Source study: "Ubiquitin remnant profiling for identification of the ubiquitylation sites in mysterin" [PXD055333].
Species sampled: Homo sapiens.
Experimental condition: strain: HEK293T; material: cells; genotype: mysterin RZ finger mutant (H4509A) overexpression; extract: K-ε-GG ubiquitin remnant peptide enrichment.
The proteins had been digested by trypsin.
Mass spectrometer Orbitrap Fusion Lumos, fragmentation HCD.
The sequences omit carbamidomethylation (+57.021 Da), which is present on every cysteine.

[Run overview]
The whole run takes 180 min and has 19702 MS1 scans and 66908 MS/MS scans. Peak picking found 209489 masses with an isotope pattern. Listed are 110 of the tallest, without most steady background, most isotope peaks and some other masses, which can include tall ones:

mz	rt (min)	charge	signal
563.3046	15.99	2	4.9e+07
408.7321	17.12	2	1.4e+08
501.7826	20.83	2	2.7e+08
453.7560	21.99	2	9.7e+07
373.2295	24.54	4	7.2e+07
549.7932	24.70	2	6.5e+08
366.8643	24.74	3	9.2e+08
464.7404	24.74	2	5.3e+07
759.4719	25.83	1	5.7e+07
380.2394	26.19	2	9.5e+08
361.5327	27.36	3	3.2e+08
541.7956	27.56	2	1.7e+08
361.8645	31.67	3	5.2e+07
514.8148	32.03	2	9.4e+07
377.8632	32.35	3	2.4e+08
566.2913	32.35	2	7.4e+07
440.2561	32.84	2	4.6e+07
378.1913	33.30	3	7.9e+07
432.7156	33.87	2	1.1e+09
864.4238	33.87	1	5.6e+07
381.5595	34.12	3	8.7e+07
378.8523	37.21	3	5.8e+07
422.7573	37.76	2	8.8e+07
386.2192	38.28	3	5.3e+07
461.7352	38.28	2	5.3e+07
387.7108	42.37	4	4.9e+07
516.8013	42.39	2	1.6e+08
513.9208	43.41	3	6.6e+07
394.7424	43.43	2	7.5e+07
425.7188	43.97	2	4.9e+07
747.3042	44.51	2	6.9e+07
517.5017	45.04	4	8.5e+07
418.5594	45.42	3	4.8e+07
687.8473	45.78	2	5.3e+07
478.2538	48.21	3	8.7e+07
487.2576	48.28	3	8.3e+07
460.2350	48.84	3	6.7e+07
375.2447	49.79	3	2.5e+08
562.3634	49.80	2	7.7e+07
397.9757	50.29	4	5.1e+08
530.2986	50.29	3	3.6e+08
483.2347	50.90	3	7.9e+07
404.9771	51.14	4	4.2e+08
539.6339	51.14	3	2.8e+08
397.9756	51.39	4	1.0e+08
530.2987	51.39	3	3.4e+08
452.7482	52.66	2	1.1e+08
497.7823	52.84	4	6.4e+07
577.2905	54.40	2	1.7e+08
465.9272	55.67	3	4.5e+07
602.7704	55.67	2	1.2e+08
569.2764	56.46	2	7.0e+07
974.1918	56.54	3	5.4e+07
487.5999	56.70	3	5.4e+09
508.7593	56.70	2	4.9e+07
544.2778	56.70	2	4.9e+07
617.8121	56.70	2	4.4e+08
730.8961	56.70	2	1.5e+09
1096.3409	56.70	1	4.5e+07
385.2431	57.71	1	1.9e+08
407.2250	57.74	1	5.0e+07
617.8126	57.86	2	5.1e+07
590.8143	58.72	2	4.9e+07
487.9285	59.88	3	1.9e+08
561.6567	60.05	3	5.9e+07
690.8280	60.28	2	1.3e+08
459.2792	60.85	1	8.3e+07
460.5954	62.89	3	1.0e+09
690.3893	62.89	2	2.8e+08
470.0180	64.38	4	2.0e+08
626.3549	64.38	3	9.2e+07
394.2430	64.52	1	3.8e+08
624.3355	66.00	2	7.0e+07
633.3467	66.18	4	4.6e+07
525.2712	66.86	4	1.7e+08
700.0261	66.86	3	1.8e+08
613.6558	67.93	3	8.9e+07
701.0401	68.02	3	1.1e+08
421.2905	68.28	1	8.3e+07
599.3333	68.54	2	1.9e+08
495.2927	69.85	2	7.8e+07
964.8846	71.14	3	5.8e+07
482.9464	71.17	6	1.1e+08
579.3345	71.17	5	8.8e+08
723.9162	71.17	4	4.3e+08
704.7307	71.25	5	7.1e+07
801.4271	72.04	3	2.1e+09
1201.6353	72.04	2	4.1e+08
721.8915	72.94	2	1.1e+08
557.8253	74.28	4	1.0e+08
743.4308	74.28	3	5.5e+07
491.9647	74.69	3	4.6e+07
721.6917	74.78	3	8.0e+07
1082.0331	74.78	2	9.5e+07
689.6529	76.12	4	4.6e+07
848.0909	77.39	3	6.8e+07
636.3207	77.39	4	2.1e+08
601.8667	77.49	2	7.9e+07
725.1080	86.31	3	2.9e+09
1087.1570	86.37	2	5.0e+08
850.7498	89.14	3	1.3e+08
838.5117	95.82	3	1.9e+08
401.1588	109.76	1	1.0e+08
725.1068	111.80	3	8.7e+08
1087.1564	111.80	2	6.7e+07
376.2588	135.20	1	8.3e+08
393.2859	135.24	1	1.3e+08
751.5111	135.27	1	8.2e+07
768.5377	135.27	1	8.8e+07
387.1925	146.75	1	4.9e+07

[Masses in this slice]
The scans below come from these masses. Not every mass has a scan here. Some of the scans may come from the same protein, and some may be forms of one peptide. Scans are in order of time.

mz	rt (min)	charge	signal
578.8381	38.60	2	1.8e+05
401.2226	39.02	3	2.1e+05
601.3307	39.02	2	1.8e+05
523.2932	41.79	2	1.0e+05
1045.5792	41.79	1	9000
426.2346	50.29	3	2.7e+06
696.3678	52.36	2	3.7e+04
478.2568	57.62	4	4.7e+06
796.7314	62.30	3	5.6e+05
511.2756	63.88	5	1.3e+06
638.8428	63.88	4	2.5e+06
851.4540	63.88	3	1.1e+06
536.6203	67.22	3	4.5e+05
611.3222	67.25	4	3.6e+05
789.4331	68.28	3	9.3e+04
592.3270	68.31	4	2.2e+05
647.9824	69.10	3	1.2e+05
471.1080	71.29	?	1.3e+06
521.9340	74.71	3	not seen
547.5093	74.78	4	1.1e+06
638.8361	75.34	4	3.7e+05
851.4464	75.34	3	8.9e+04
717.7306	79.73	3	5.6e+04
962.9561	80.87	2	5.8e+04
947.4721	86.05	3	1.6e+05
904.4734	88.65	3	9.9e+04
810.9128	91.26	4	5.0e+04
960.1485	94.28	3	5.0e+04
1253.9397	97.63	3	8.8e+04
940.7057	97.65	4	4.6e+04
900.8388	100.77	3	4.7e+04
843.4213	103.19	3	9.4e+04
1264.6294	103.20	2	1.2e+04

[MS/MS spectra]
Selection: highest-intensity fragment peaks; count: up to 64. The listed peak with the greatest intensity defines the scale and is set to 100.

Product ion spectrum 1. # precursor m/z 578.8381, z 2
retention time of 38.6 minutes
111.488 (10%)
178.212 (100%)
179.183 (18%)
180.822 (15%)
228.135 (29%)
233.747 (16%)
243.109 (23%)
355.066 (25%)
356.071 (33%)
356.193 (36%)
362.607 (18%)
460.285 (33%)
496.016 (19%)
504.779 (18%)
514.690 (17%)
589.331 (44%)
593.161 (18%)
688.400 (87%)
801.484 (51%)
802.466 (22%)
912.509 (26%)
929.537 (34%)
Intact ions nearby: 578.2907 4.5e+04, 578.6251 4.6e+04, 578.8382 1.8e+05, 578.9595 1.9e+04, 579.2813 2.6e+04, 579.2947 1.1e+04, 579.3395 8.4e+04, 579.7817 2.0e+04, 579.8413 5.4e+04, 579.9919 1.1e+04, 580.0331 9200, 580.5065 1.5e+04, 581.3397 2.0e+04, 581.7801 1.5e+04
ID: LNQLVEAK[GG]K (55%); or LNQLVEAKK[GG] (45%)
These differ only in where the modification sits.
Matched peaks (first sequence):
| m/z | ion |
|---|---|
| 460.285 | y3 |
| 589.331 | y4 |
| 688.400 | y5 |
| 801.484 | y6 |
| 929.537 | y7 |
| 228.135 | b2 |
| 356.193 | b3 |
| 912.509 | y7-NH3 |
| 243.109 | internal NQ |

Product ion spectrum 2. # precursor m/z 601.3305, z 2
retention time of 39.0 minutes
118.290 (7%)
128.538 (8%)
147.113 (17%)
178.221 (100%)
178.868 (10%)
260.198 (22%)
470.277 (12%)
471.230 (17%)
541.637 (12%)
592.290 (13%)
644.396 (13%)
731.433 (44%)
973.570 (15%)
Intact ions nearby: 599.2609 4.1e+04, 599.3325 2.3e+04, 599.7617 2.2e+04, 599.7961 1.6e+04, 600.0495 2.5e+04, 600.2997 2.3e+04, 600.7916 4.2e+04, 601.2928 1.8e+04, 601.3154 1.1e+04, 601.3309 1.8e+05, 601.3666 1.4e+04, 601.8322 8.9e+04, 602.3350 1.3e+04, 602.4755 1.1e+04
ID: NNK[GG]SAEAILK (99%)
Matched peaks:
| m/z | ion |
|---|---|
| 147.113 | y1 |
| 260.198 | y2 |
| 644.396 | y6 |
| 731.433 | y7 |
| 973.570 | y8 |
| 471.230 | b3 |

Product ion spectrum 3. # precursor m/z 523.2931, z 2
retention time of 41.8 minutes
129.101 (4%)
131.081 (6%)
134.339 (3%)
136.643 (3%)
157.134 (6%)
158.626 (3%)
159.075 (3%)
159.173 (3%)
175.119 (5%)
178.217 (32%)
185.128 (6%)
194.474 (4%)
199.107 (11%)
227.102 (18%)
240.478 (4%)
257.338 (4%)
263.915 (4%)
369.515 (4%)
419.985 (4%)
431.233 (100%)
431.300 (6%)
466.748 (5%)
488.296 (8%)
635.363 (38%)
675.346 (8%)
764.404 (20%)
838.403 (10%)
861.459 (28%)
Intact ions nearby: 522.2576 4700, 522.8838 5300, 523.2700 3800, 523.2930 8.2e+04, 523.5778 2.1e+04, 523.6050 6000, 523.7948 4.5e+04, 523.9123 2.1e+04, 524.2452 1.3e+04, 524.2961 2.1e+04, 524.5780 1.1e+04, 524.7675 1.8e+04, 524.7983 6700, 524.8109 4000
ID: LAPEFAK[GG]R (99%)
Matched peaks:
| m/z | ion |
|---|---|
| 175.119 | y1 |
| 488.296 | y3 |
| 635.363 | y4 |
| 764.404 | y5 |
| 861.459 | y6 |
| 431.233 | y6++ |
| 466.748 | y7++ |
| 185.128 | b2 |
| 157.134 | a2 |
| 199.107 | internal PE-CO |
| 227.102 | internal PE |

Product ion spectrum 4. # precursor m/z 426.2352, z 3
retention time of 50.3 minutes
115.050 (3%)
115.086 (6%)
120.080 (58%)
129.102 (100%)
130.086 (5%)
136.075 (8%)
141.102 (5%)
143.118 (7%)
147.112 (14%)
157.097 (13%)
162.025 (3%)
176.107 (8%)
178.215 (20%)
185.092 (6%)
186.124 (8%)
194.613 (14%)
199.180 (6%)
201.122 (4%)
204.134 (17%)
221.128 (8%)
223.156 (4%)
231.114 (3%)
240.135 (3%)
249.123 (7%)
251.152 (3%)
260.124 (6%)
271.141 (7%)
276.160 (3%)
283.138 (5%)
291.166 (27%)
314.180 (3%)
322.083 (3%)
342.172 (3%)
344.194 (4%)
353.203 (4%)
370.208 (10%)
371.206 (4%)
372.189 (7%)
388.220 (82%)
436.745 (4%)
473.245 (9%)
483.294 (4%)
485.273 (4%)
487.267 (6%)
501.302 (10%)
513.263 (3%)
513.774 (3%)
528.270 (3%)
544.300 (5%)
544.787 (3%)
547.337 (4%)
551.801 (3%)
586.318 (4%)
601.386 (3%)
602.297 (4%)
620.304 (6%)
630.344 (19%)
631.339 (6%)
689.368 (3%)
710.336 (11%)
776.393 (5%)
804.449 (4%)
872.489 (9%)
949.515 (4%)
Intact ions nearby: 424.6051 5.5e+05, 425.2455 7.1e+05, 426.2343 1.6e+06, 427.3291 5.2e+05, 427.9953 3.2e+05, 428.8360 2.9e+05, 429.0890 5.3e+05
ID: GVFTK[GG]ELPSGK (99%)
Matched peaks:
| m/z | ion |
|---|---|
| 147.112 | y1 |
| 204.134 | y2 |
| 291.166 | y3 |
| 388.220 | y4 |
| 194.613 | y4++ |
| 501.302 | y5 |
| 251.152 | y5++ |
| 630.344 | y6 |
| 872.489 | y7 |
| 436.745 | y7++ |
| 487.267 | y8++ |
| 157.097 | b2 |
| 776.393 | b6 |
| 130.086 | y1-NH3 |
| 186.124 | y2-H2O |
| 370.208 | y4-H2O |
| 483.294 | y5-H2O |
| 551.801 | y9-H2O++ |
| 129.102 | a2 |
| 185.092 | internal PS |
| 221.128 | internal FT-CO |
| 231.114 | internal FT-H2O |
| 249.123 | internal FT |
| 344.194 | internal TK[GG] |
| 372.189 | internal K[GG]E |
| 485.273 | internal K[GG]EL |
| 586.318 | internal TK[GG]EL |
| 620.304 | internal FTK[GG]E |
| 120.080 | imm. F |

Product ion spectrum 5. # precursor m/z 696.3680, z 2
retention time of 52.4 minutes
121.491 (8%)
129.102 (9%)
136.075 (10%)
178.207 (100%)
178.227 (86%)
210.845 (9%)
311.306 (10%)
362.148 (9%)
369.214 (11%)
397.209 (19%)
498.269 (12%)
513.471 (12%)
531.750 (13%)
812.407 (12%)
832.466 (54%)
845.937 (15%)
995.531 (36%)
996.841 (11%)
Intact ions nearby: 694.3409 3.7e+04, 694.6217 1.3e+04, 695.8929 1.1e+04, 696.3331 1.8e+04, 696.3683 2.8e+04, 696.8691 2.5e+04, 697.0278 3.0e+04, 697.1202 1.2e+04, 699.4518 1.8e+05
ID: [Gln->pyro-Glu]-QSVVYGGK[GG]STIR (60%)
Matched peaks:
| m/z | ion |
|---|---|
| 832.466 | y7 |
| 995.531 | y8 |
| 498.269 | y8++ |
| 397.209 | b4 |
| 369.214 | a4 |
| 136.075 | imm. Y |

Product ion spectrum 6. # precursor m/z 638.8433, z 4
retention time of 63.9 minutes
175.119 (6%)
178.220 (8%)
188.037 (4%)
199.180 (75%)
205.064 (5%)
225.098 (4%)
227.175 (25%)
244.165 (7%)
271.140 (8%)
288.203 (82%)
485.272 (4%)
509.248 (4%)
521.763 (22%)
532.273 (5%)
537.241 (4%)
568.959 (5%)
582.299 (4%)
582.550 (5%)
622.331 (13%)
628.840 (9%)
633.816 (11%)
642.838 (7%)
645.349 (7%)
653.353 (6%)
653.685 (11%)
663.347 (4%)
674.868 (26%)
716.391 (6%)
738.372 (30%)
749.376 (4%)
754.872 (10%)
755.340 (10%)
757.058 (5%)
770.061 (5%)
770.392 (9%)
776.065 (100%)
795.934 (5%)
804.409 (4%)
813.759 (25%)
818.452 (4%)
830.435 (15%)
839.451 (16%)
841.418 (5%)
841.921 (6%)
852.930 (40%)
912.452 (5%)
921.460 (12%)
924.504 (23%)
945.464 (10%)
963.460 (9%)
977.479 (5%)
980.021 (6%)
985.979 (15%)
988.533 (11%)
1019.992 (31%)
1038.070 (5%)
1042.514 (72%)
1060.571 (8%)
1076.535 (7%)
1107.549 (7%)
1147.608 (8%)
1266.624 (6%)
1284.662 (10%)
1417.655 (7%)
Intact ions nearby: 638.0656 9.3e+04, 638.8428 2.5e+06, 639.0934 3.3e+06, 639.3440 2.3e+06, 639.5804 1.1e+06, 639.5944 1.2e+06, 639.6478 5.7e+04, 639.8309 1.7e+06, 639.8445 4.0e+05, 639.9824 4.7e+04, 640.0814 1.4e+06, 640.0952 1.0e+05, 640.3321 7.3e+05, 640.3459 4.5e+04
ID: IIIK[GG]EHPVIESHPDNALEDLR (99%)
Matched peaks:
| m/z | ion |
|---|---|
| 175.119 | y1 |
| 288.203 | y2 |
| 532.273 | y4 |
| 645.349 | y5 |
| 716.391 | y6 |
| 830.435 | y7 |
| 945.464 | y8 |
| 1042.514 | y9 |
| 521.763 | y9++ |
| 754.872 | y13++ |
| 804.409 | y14++ |
| 852.930 | y15++ |
| 568.959 | y15+++ |
| 921.460 | y16++ |
| 985.979 | y17++ |
| 738.372 | y18+++ |
| 776.065 | y19+++ |
| 582.299 | y19++++ |
| 813.759 | y20+++ |
| 227.175 | b2 |
| 912.452 | y16-H2O++ |
| 977.479 | y17-NH3++ |
| 795.934 | b13-NH3++ |
| 199.180 | a2 |
| 225.098 | internal SH |
| 485.272 | internal IK[GG]E |
| 509.248 | internal K[GG]EH |
| 622.331 | internal IK[GG]EH |
| 663.347 | internal PVIESH |
| 582.550 | y19++++ M+1 |

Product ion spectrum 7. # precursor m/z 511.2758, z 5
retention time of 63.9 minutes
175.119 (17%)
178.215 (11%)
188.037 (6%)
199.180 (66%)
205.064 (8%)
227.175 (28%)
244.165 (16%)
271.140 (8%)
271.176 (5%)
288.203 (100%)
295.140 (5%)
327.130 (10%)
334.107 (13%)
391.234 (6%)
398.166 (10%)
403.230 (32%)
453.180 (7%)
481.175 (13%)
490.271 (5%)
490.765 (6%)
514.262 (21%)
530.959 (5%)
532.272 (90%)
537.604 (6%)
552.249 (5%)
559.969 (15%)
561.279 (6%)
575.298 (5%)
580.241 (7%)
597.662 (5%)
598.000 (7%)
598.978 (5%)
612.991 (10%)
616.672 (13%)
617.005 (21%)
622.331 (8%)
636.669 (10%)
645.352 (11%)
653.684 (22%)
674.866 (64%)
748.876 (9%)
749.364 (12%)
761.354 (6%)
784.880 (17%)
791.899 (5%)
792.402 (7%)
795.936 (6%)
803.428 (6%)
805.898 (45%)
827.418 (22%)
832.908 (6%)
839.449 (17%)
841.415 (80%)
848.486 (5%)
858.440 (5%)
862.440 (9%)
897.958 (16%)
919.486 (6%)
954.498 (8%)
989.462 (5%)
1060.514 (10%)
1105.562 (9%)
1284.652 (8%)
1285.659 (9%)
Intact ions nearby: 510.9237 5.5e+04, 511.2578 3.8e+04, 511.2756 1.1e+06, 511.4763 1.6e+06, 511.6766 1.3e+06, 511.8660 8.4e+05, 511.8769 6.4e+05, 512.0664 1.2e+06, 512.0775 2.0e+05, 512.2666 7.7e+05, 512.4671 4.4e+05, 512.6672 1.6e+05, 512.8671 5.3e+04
The same neutral mass as scan 6, in a different charge state and at about the same time. Shared peaks include that scan's b2, y1, y2, y4 and y5.
ID: IIIK[GG]EHPVIESHPDNALEDLR (90%)
Matched peaks:
| m/z | ion |
|---|---|
| 175.119 | y1 |
| 288.203 | y2 |
| 403.230 | y3 |
| 532.272 | y4 |
| 645.352 | y5 |
| 227.175 | b2 |
| 612.991 | b15+++ |
| 954.498 | b16++ |
| 636.669 | b16+++ |
| 271.176 | y2-NH3 |
| 514.262 | y4-H2O |
| 795.936 | b13-NH3++ |
| 199.180 | a2 |
| 327.130 | internal PDN |
| 398.166 | internal PDNA |
| 622.331 | internal IK[GG]EH |

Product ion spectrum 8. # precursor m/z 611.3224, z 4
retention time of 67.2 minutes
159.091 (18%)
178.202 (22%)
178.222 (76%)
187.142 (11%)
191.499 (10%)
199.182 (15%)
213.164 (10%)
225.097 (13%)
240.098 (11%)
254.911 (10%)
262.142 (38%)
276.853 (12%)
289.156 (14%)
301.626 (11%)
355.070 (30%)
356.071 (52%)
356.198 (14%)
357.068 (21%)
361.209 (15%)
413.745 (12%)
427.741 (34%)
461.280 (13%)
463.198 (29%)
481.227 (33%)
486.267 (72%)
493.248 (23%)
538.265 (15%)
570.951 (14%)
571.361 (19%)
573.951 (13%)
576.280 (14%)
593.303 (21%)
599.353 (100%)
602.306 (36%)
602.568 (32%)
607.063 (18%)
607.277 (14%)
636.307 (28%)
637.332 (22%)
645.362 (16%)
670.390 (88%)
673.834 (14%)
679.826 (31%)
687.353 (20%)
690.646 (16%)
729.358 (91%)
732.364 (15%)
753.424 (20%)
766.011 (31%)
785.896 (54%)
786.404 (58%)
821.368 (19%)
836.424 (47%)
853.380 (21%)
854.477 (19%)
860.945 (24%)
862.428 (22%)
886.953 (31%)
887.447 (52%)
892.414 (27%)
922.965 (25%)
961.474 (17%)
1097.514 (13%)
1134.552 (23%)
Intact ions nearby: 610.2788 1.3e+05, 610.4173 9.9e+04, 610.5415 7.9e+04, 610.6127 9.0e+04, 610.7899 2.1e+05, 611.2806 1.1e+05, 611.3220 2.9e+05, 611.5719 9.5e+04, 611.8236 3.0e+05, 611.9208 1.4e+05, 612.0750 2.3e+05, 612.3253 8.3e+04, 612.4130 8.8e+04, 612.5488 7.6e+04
ID: RLESIATTLVSHK[GG]ADVDMVDK (99%)
Matched peaks:
| m/z | ion |
|---|---|
| 262.142 | y2 |
| 361.209 | y3 |
| 607.277 | y5 |
| 821.368 | y7 |
| 892.414 | y8 |
| 1134.552 | y9 |
| 636.307 | y10++ |
| 679.826 | y11++ |
| 729.358 | y12++ |
| 785.896 | y13++ |
| 836.424 | y14++ |
| 886.953 | y15++ |
| 486.267 | b4 |
| 599.353 | b5 |
| 670.390 | b6 |
| 753.424 | b7-H2O |
| 854.477 | b8-H2O |
| 427.741 | b8-H2O++ |
| 571.361 | a5 |
| 607.063 | prec-NH3++++ |
| 225.097 | internal SH |
| 786.404 | y13++ M+1 |
| 887.447 | y15++ M+1 |

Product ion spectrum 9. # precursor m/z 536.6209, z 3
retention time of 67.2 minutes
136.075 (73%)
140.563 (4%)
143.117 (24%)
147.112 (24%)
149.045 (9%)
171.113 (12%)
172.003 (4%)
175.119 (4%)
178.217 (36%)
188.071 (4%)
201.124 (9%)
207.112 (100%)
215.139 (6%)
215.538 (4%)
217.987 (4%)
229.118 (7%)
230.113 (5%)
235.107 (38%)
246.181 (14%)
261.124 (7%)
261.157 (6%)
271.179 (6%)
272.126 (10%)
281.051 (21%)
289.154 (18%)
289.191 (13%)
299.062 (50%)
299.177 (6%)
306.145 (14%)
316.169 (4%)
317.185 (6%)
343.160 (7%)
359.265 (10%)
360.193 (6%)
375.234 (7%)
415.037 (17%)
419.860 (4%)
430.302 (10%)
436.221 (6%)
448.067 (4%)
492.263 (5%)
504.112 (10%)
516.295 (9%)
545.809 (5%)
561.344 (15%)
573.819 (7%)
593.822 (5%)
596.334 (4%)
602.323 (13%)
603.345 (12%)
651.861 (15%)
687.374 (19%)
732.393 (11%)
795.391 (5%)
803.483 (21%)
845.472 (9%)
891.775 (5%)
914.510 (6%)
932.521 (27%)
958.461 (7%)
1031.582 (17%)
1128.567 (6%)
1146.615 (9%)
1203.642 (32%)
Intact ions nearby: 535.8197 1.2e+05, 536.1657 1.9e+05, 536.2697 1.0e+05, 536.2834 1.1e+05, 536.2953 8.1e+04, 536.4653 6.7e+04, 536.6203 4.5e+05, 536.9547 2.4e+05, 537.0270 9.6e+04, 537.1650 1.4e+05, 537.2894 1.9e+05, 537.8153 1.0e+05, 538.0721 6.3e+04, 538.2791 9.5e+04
ID: AYAVGDVEK[GG]MALVK (99%)
Matched peaks:
| m/z | ion |
|---|---|
| 147.112 | y1 |
| 246.181 | y2 |
| 359.265 | y3 |
| 430.302 | y4 |
| 561.344 | y5 |
| 803.483 | y6 |
| 932.521 | y7 |
| 1031.582 | y8 |
| 516.295 | y8++ |
| 1146.615 | y9 |
| 573.819 | y9++ |
| 1203.642 | y10 |
| 602.323 | y10++ |
| 651.861 | y11++ |
| 687.374 | y12++ |
| 235.107 | b2 |
| 306.145 | b3 |
| 914.510 | y7-H2O |
| 207.112 | a2 |
| 143.117 | internal AV-CO |
| 171.113 | internal AV |
| 201.124 | internal VE-CO |
| 229.118 | internal VE |
| 272.126 | internal VGD |
| 316.169 | internal MAL |
| 343.160 | internal AVGD |
| 136.075 | imm. Y |

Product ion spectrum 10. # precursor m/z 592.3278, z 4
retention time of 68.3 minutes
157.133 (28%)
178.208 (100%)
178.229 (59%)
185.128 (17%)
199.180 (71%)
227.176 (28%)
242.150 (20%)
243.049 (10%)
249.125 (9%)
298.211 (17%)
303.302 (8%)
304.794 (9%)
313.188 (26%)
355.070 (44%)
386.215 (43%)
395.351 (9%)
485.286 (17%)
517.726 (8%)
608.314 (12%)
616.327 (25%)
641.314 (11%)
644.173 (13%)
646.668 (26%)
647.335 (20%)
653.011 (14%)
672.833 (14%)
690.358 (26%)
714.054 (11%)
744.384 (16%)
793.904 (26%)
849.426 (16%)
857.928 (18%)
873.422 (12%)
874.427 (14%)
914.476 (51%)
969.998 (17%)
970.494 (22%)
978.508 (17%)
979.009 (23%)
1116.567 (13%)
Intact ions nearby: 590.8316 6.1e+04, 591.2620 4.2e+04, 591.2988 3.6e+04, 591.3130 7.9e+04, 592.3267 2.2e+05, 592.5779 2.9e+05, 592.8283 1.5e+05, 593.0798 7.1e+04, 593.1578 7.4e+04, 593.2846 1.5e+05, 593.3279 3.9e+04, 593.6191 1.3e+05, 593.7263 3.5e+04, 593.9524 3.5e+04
ID: LLALQLQK[GG]EVDKEQMVPNR (99%)
Matched peaks:
| m/z | ion |
|---|---|
| 386.215 | y3 |
| 485.286 | y4 |
| 616.327 | y5 |
| 744.384 | y6 |
| 873.422 | y7 |
| 1116.567 | y9 |
| 608.314 | y10++ |
| 672.833 | y11++ |
| 793.904 | y12++ |
| 857.928 | y13++ |
| 914.476 | y14++ |
| 978.508 | y15++ |
| 690.358 | y16+++ |
| 714.054 | y17+++ |
| 227.176 | b2 |
| 298.211 | b3 |
| 849.426 | y13-NH3++ |
| 969.998 | y15-NH3++ |
| 199.180 | a2 |
| 157.133 | internal LA-CO |
| 185.128 | internal LA |
| 242.150 | internal LQ |
| 313.188 | internal ALQ |
| 970.494 | y15-NH3++ M+1 |
| 979.009 | y15++ M+1 |

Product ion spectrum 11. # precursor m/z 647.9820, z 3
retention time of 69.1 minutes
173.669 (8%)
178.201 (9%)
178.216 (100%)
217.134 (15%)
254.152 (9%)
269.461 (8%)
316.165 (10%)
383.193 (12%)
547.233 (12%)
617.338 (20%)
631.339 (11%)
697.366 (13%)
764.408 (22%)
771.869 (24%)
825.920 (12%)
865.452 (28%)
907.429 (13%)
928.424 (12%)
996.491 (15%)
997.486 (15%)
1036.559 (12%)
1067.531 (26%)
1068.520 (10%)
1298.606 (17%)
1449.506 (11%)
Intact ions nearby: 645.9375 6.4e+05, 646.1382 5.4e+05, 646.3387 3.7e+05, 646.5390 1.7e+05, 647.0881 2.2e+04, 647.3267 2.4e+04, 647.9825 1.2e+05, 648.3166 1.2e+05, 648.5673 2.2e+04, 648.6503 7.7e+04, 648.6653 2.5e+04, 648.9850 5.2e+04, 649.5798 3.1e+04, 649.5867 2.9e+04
ID: QGLTPFACAMTFK[GG]NNK (95%)
Matched peaks:
| m/z | ion |
|---|---|
| 617.338 | y4 |
| 764.408 | y5 |
| 865.452 | y6 |
| 996.491 | y7 |
| 1067.531 | y8 |
| 1298.606 | y10 |
| 771.869 | y12++ |
| 907.429 | y15++ |
| 383.193 | b4-NH3 |
| 697.366 | b7-H2O |
| 928.424 | b9-H2O |
| 316.165 | internal PFA |
| 547.233 | internal PFACA |
| 997.486 | y7 M+1 |

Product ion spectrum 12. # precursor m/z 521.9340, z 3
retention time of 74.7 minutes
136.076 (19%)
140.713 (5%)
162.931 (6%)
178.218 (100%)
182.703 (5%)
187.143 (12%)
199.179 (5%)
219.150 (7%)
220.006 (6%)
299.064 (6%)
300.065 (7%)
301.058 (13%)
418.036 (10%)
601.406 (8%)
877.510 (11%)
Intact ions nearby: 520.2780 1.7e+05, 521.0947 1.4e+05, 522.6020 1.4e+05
ID: YFSSMAEFLK[GG]VK (55%); or YFSSMAEFLKVK[GG] (5%)
These differ only in where the modification sits.
Matched peaks (first sequence):
| m/z | ion |
|---|---|
| 601.406 | y4 |
| 877.510 | y6 |
| 136.076 | imm. Y |

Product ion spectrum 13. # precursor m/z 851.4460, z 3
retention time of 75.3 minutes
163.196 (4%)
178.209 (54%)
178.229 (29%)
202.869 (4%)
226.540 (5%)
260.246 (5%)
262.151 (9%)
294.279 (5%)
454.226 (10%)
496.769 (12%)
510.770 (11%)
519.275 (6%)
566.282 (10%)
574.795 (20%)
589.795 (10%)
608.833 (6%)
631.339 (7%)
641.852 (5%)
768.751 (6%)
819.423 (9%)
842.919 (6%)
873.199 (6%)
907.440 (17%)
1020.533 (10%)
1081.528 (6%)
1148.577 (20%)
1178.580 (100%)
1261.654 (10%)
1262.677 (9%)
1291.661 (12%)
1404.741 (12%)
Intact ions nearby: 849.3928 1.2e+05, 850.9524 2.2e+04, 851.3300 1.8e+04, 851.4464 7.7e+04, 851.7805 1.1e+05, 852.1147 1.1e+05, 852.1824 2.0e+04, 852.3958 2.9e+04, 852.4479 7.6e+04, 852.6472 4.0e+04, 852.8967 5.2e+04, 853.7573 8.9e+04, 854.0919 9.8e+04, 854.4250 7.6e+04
ID: ANALHATNNLQIIPDFSLK[GG]DSR (90%)
Matched peaks:
| m/z | ion |
|---|---|
| 262.151 | y2 |
| 819.423 | y6 |
| 1081.528 | y8 |
| 1178.580 | y9 |
| 589.795 | y9++ |
| 1291.661 | y10 |
| 1404.741 | y11 |
| 907.440 | b9 |
| 454.226 | b9++ |
| 1020.533 | b10 |
| 510.770 | b10++ |
| 1148.577 | b11 |
| 574.795 | b11++ |
| 1261.654 | b12 |
| 631.339 | b12++ |
| 566.282 | b11-NH3++ |

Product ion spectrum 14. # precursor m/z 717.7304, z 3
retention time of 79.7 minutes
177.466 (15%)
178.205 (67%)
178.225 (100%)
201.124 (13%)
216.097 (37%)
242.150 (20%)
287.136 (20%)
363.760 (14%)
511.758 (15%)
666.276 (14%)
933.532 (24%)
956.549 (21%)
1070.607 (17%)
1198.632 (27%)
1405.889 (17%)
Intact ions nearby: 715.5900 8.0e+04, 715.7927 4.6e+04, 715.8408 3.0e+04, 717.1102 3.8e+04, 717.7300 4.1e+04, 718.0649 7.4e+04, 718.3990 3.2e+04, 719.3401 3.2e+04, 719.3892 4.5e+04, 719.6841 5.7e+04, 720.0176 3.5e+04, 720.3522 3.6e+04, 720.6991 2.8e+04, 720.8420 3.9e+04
ID: SQAPTLELLQNPK[GG]EVLTR (90%)
Matched peaks:
| m/z | ion |
|---|---|
| 956.549 | y7 |
| 1070.607 | y8 |
| 1198.632 | y9 |
| 216.097 | b2 |
| 287.136 | b3 |

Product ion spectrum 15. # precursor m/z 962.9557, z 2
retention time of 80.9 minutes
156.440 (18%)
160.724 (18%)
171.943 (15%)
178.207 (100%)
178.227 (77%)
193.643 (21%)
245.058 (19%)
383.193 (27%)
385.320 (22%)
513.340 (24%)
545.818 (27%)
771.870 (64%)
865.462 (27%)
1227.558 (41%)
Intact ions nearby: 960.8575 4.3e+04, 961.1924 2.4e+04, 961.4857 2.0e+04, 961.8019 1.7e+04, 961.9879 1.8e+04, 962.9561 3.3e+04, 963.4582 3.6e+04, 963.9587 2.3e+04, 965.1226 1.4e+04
ID: [Gln->pyro-Glu]-QGLTPFACAMTFK[GG]NNK (55%); or [Gln->pyro-Glu]-QGLTPFACAMTFKNNK[GG] (5%)
These differ only in where the modification sits.
Matched peaks (first sequence):
| m/z | ion |
|---|---|
| 865.462 | y6 |
| 1227.558 | y9 |
| 771.870 | y12++ |
| 383.193 | b4 |

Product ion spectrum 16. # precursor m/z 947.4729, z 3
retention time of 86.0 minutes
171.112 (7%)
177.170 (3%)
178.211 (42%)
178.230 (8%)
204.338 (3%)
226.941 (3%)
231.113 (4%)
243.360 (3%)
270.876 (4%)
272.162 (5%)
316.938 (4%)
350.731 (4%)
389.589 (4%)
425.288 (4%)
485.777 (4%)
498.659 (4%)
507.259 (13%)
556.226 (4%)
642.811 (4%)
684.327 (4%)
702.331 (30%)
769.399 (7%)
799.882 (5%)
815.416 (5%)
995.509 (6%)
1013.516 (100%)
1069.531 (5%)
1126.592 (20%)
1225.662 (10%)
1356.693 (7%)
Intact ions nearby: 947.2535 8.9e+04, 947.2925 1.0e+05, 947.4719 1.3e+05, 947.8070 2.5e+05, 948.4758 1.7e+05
ID: VATPVDWK[GG]DGDSVMVLPTIPEEEAK (90%)
Matched peaks:
| m/z | ion |
|---|---|
| 702.331 | y6 |
| 815.416 | y7 |
| 1013.516 | y9 |
| 507.259 | y9++ |
| 1126.592 | y10 |
| 1225.662 | y11 |
| 1356.693 | y12 |
| 171.112 | b2 |
| 272.162 | b3 |
| 769.399 | b7 |
| 684.327 | y6-H2O |
| 995.509 | y9-H2O |
| 556.226 | internal PEEEA |

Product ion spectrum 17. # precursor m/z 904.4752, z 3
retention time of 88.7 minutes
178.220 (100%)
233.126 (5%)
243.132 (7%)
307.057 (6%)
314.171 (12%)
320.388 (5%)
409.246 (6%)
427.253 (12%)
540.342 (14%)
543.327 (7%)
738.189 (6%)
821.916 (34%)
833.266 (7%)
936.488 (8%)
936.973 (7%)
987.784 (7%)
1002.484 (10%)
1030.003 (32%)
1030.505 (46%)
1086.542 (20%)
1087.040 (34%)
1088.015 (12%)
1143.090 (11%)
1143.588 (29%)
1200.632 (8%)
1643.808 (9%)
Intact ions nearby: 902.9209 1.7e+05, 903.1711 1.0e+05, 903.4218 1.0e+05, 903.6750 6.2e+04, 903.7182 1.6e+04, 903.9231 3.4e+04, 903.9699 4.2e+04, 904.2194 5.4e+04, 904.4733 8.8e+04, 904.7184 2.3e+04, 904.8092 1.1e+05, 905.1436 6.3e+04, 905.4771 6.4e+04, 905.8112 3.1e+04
ID: ELAILLGMLDPAEK[GG]DEKGMPVTAR (65%); or ELAILLGMLDPAEKDEK[GG]GMPVTAR (25%)
These differ only in where the modification sits.
Matched peaks (first sequence):
| m/z | ion |
|---|---|
| 543.327 | y5 |
| 821.916 | y14++ |
| 1030.003 | y18++ |
| 1086.542 | y19++ |
| 1143.090 | y20++ |
| 243.132 | b2 |
| 314.171 | b3 |
| 427.253 | b4 |
| 540.342 | b5 |
| 409.246 | b4-H2O |
| 1030.505 | y18++ M+1 |
| 1087.040 | y19++ M+1 |
| 1143.588 | y20++ M+1 |

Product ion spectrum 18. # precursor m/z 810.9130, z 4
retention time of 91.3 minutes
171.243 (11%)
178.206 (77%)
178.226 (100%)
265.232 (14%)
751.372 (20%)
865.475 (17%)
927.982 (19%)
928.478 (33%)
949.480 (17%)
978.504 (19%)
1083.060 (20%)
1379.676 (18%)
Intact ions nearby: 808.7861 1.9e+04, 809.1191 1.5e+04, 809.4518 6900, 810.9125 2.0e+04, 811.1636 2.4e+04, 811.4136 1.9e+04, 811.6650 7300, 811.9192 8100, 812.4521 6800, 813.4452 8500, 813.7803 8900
ID: IHVQGTDLPDPIATFQQLDQEYK[GG]INSR (60%)
Matched peaks:
| m/z | ion |
|---|---|
| 1379.676 | y10 |
| 1083.060 | y17++ |
| 751.372 | b7 |

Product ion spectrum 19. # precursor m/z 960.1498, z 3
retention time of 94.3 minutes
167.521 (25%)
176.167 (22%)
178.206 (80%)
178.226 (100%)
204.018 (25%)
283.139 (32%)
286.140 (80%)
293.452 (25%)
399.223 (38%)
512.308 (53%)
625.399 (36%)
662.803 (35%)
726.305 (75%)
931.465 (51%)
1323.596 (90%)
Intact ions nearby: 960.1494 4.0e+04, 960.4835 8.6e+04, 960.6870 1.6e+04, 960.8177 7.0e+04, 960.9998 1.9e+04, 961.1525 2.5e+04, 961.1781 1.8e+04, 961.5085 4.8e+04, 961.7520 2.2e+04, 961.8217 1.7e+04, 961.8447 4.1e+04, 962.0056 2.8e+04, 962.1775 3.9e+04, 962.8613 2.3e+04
ID: DAVLLLFANK[GG]QDLPNAMAISEM[Oxidation]TDK (85%)
Matched peaks:
| m/z | ion |
|---|---|
| 726.305 | y6 |
| 1323.596 | y12 |
| 286.140 | b3 |
| 399.223 | b4 |
| 512.308 | b5 |
| 625.399 | b6 |
| 283.139 | internal PNA |

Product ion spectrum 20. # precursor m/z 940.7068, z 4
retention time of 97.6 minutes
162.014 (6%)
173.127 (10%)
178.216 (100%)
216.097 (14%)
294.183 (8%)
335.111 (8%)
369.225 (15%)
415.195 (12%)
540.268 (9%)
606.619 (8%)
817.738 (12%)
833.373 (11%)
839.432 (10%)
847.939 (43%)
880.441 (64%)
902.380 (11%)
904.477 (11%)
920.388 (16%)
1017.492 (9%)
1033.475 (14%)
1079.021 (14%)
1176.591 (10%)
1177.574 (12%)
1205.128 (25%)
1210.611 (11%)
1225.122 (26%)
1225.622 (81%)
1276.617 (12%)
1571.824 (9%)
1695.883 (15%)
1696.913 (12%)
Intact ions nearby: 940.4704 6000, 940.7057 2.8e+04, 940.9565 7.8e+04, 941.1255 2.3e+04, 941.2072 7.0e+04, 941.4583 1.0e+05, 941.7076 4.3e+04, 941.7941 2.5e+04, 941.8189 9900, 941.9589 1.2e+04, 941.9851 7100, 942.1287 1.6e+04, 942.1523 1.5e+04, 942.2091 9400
ID: SQEDPYLSIYDPPVPDFTIMK[GG]TEVPGSVTEYK (90%)
Matched peaks:
| m/z | ion |
|---|---|
| 540.268 | y4 |
| 880.441 | y8 |
| 1695.883 | y14 |
| 1176.591 | y20++ |
| 1225.122 | y21++ |
| 216.097 | b2 |
| 833.373 | b7 |
| 920.388 | b8 |
| 1033.475 | b9 |
| 839.432 | y14-H2O++ |
| 902.380 | b8-H2O |
| 294.183 | internal PPV |

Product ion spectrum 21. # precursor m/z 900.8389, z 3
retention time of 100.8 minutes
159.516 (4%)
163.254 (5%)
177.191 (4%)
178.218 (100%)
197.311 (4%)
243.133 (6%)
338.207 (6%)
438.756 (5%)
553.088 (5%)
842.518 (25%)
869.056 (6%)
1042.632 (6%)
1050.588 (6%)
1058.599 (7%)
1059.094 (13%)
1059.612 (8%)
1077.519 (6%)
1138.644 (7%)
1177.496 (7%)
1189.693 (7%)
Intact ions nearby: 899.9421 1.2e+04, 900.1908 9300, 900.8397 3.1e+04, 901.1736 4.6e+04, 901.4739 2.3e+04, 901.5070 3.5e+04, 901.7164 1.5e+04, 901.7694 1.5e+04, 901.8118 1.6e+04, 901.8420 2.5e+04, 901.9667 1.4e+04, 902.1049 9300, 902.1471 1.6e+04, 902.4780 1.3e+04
ID: ELLASAPTGSGK[GG]TLAFSIPILMQLK (60%)
Matched peaks:
| m/z | ion |
|---|---|
| 842.518 | y7 |
| 1042.632 | y9 |
| 1189.693 | y10 |
| 1058.599 | y19++ |
| 243.133 | b2 |
| 338.207 | b3-H2O |
| 1059.094 | y19++ M+1 |

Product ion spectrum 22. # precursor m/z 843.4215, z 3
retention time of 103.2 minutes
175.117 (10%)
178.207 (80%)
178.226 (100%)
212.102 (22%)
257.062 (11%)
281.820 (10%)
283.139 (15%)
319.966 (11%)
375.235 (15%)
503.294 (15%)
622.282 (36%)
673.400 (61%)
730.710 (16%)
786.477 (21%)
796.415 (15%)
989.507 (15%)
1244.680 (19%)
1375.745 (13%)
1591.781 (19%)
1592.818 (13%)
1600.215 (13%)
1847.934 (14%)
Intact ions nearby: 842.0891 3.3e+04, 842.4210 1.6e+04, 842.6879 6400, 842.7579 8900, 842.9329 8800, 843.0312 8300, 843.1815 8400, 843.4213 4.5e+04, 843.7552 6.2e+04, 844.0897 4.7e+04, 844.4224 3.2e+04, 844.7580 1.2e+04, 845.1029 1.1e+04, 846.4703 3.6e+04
ID: [Gln->pyro-Glu]-QDLPNAMAISEMTDK[GG]LGLQSLR (90%)
Matched peaks:
| m/z | ion |
|---|---|
| 175.117 | y1 |
| 375.235 | y3 |
| 503.294 | y4 |
| 673.400 | y6 |
| 786.477 | y7 |
| 1244.680 | y10 |
| 1375.745 | y11 |
| 1591.781 | y13 |
| 796.415 | y13++ |
| 989.507 | y17++ |
| 622.282 | b6 |
| 212.102 | internal PN |
| 283.139 | internal PNA |

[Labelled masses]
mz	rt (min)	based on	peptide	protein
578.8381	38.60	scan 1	LNQLVEAK[GG]K (site uncertain)	CDC23
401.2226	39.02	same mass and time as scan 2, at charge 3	NNK[GG]SAEAILK	ANKFY1
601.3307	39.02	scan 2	NNK[GG]SAEAILK	ANKFY1
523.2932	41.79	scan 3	LAPEFAK[GG]R	PRDX6
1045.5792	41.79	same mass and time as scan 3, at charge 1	LAPEFAK[GG]R	PRDX6
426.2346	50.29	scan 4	GVFTK[GG]ELPSGK	PRDX6
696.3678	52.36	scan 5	[Gln->pyro-Glu]-QSVVYGGK[GG]STIR (uncertain)	PRPF31, if the peptide is right
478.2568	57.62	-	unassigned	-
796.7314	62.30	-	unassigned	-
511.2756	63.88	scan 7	IIIK[GG]EHPVIESHPDNALEDLR	NAE1
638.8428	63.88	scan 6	IIIK[GG]EHPVIESHPDNALEDLR	NAE1
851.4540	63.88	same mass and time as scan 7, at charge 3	IIIK[GG]EHPVIESHPDNALEDLR	NAE1
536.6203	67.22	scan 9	AYAVGDVEK[GG]MALVK	CDC23
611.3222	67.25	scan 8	RLESIATTLVSHK[GG]ADVDMVDK	ANKFY1
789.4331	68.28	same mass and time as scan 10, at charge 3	LLALQLQK[GG]EVDKEQMVPNR	RNF168
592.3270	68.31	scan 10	LLALQLQK[GG]EVDKEQMVPNR	RNF168
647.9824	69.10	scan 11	QGLTPFACAMTFK[GG]NNK	ANKFY1
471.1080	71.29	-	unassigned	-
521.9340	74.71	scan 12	YFSSMAEFLK[GG]VK (uncertain)	PRPF31, if the peptide is right
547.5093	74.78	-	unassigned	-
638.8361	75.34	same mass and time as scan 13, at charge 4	ANALHATNNLQIIPDFSLK[GG]DSR	ANKFY1
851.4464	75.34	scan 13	ANALHATNNLQIIPDFSLK[GG]DSR	ANKFY1
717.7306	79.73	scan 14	SQAPTLELLQNPK[GG]EVLTR	TRIM4
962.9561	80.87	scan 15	[Gln->pyro-Glu]-QGLTPFACAMTFK[GG]NNK (uncertain)	ANKFY1, if the peptide is right
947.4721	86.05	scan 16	VATPVDWK[GG]DGDSVMVLPTIPEEEAK	PRDX6
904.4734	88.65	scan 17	ELAILLGMLDPAEK[GG]DEKGMPVTAR (site uncertain)	PRDX6
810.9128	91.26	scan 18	IHVQGTDLPDPIATFQQLDQEYK[GG]INSR (uncertain)	DDX52, if the peptide is right
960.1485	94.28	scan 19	DAVLLLFANK[GG]QDLPNAMAISEM[Oxidation]TDK	ARF4
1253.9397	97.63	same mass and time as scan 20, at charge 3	SQEDPYLSIYDPPVPDFTIMK[GG]TEVPGSVTEYK	MPI
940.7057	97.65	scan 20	SQEDPYLSIYDPPVPDFTIMK[GG]TEVPGSVTEYK	MPI
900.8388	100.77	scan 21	ELLASAPTGSGK[GG]TLAFSIPILMQLK (uncertain)	DDX52, if the peptide is right
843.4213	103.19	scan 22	[Gln->pyro-Glu]-QDLPNAMAISEMTDK[GG]LGLQSLR	ARF4
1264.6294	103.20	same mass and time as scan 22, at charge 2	[Gln->pyro-Glu]-QDLPNAMAISEMTDK[GG]LGLQSLR	ARF4

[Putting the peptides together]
- Scans 1 and 9: 2 peptides of Cell division cycle protein 23 homolog (CDC23, Q9UJX2). These scans cover residues 446-454 and 459-472 of its 597 residues.
- Scans 2, 8, 11 and 13: 4 peptides of Rabankyrin-5 (ANKFY1, Q9P2R3). These scans cover residues 267-287, 567-588 and 836-858 of its 1169 residues. Scan 15 may belong here too.
- Scans 3, 4, 16 and 17: 4 peptides of Peroxiredoxin-6 (PRDX6, P30041). These scans cover residues 57-64, 109-132, 175-199 and 205-215 of its 224 residues.
- Scans 19 and 22: 2 peptides of ADP-ribosylation factor 4 (ARF4, P18085). These scans cover residues 118-149 of its 180 residues.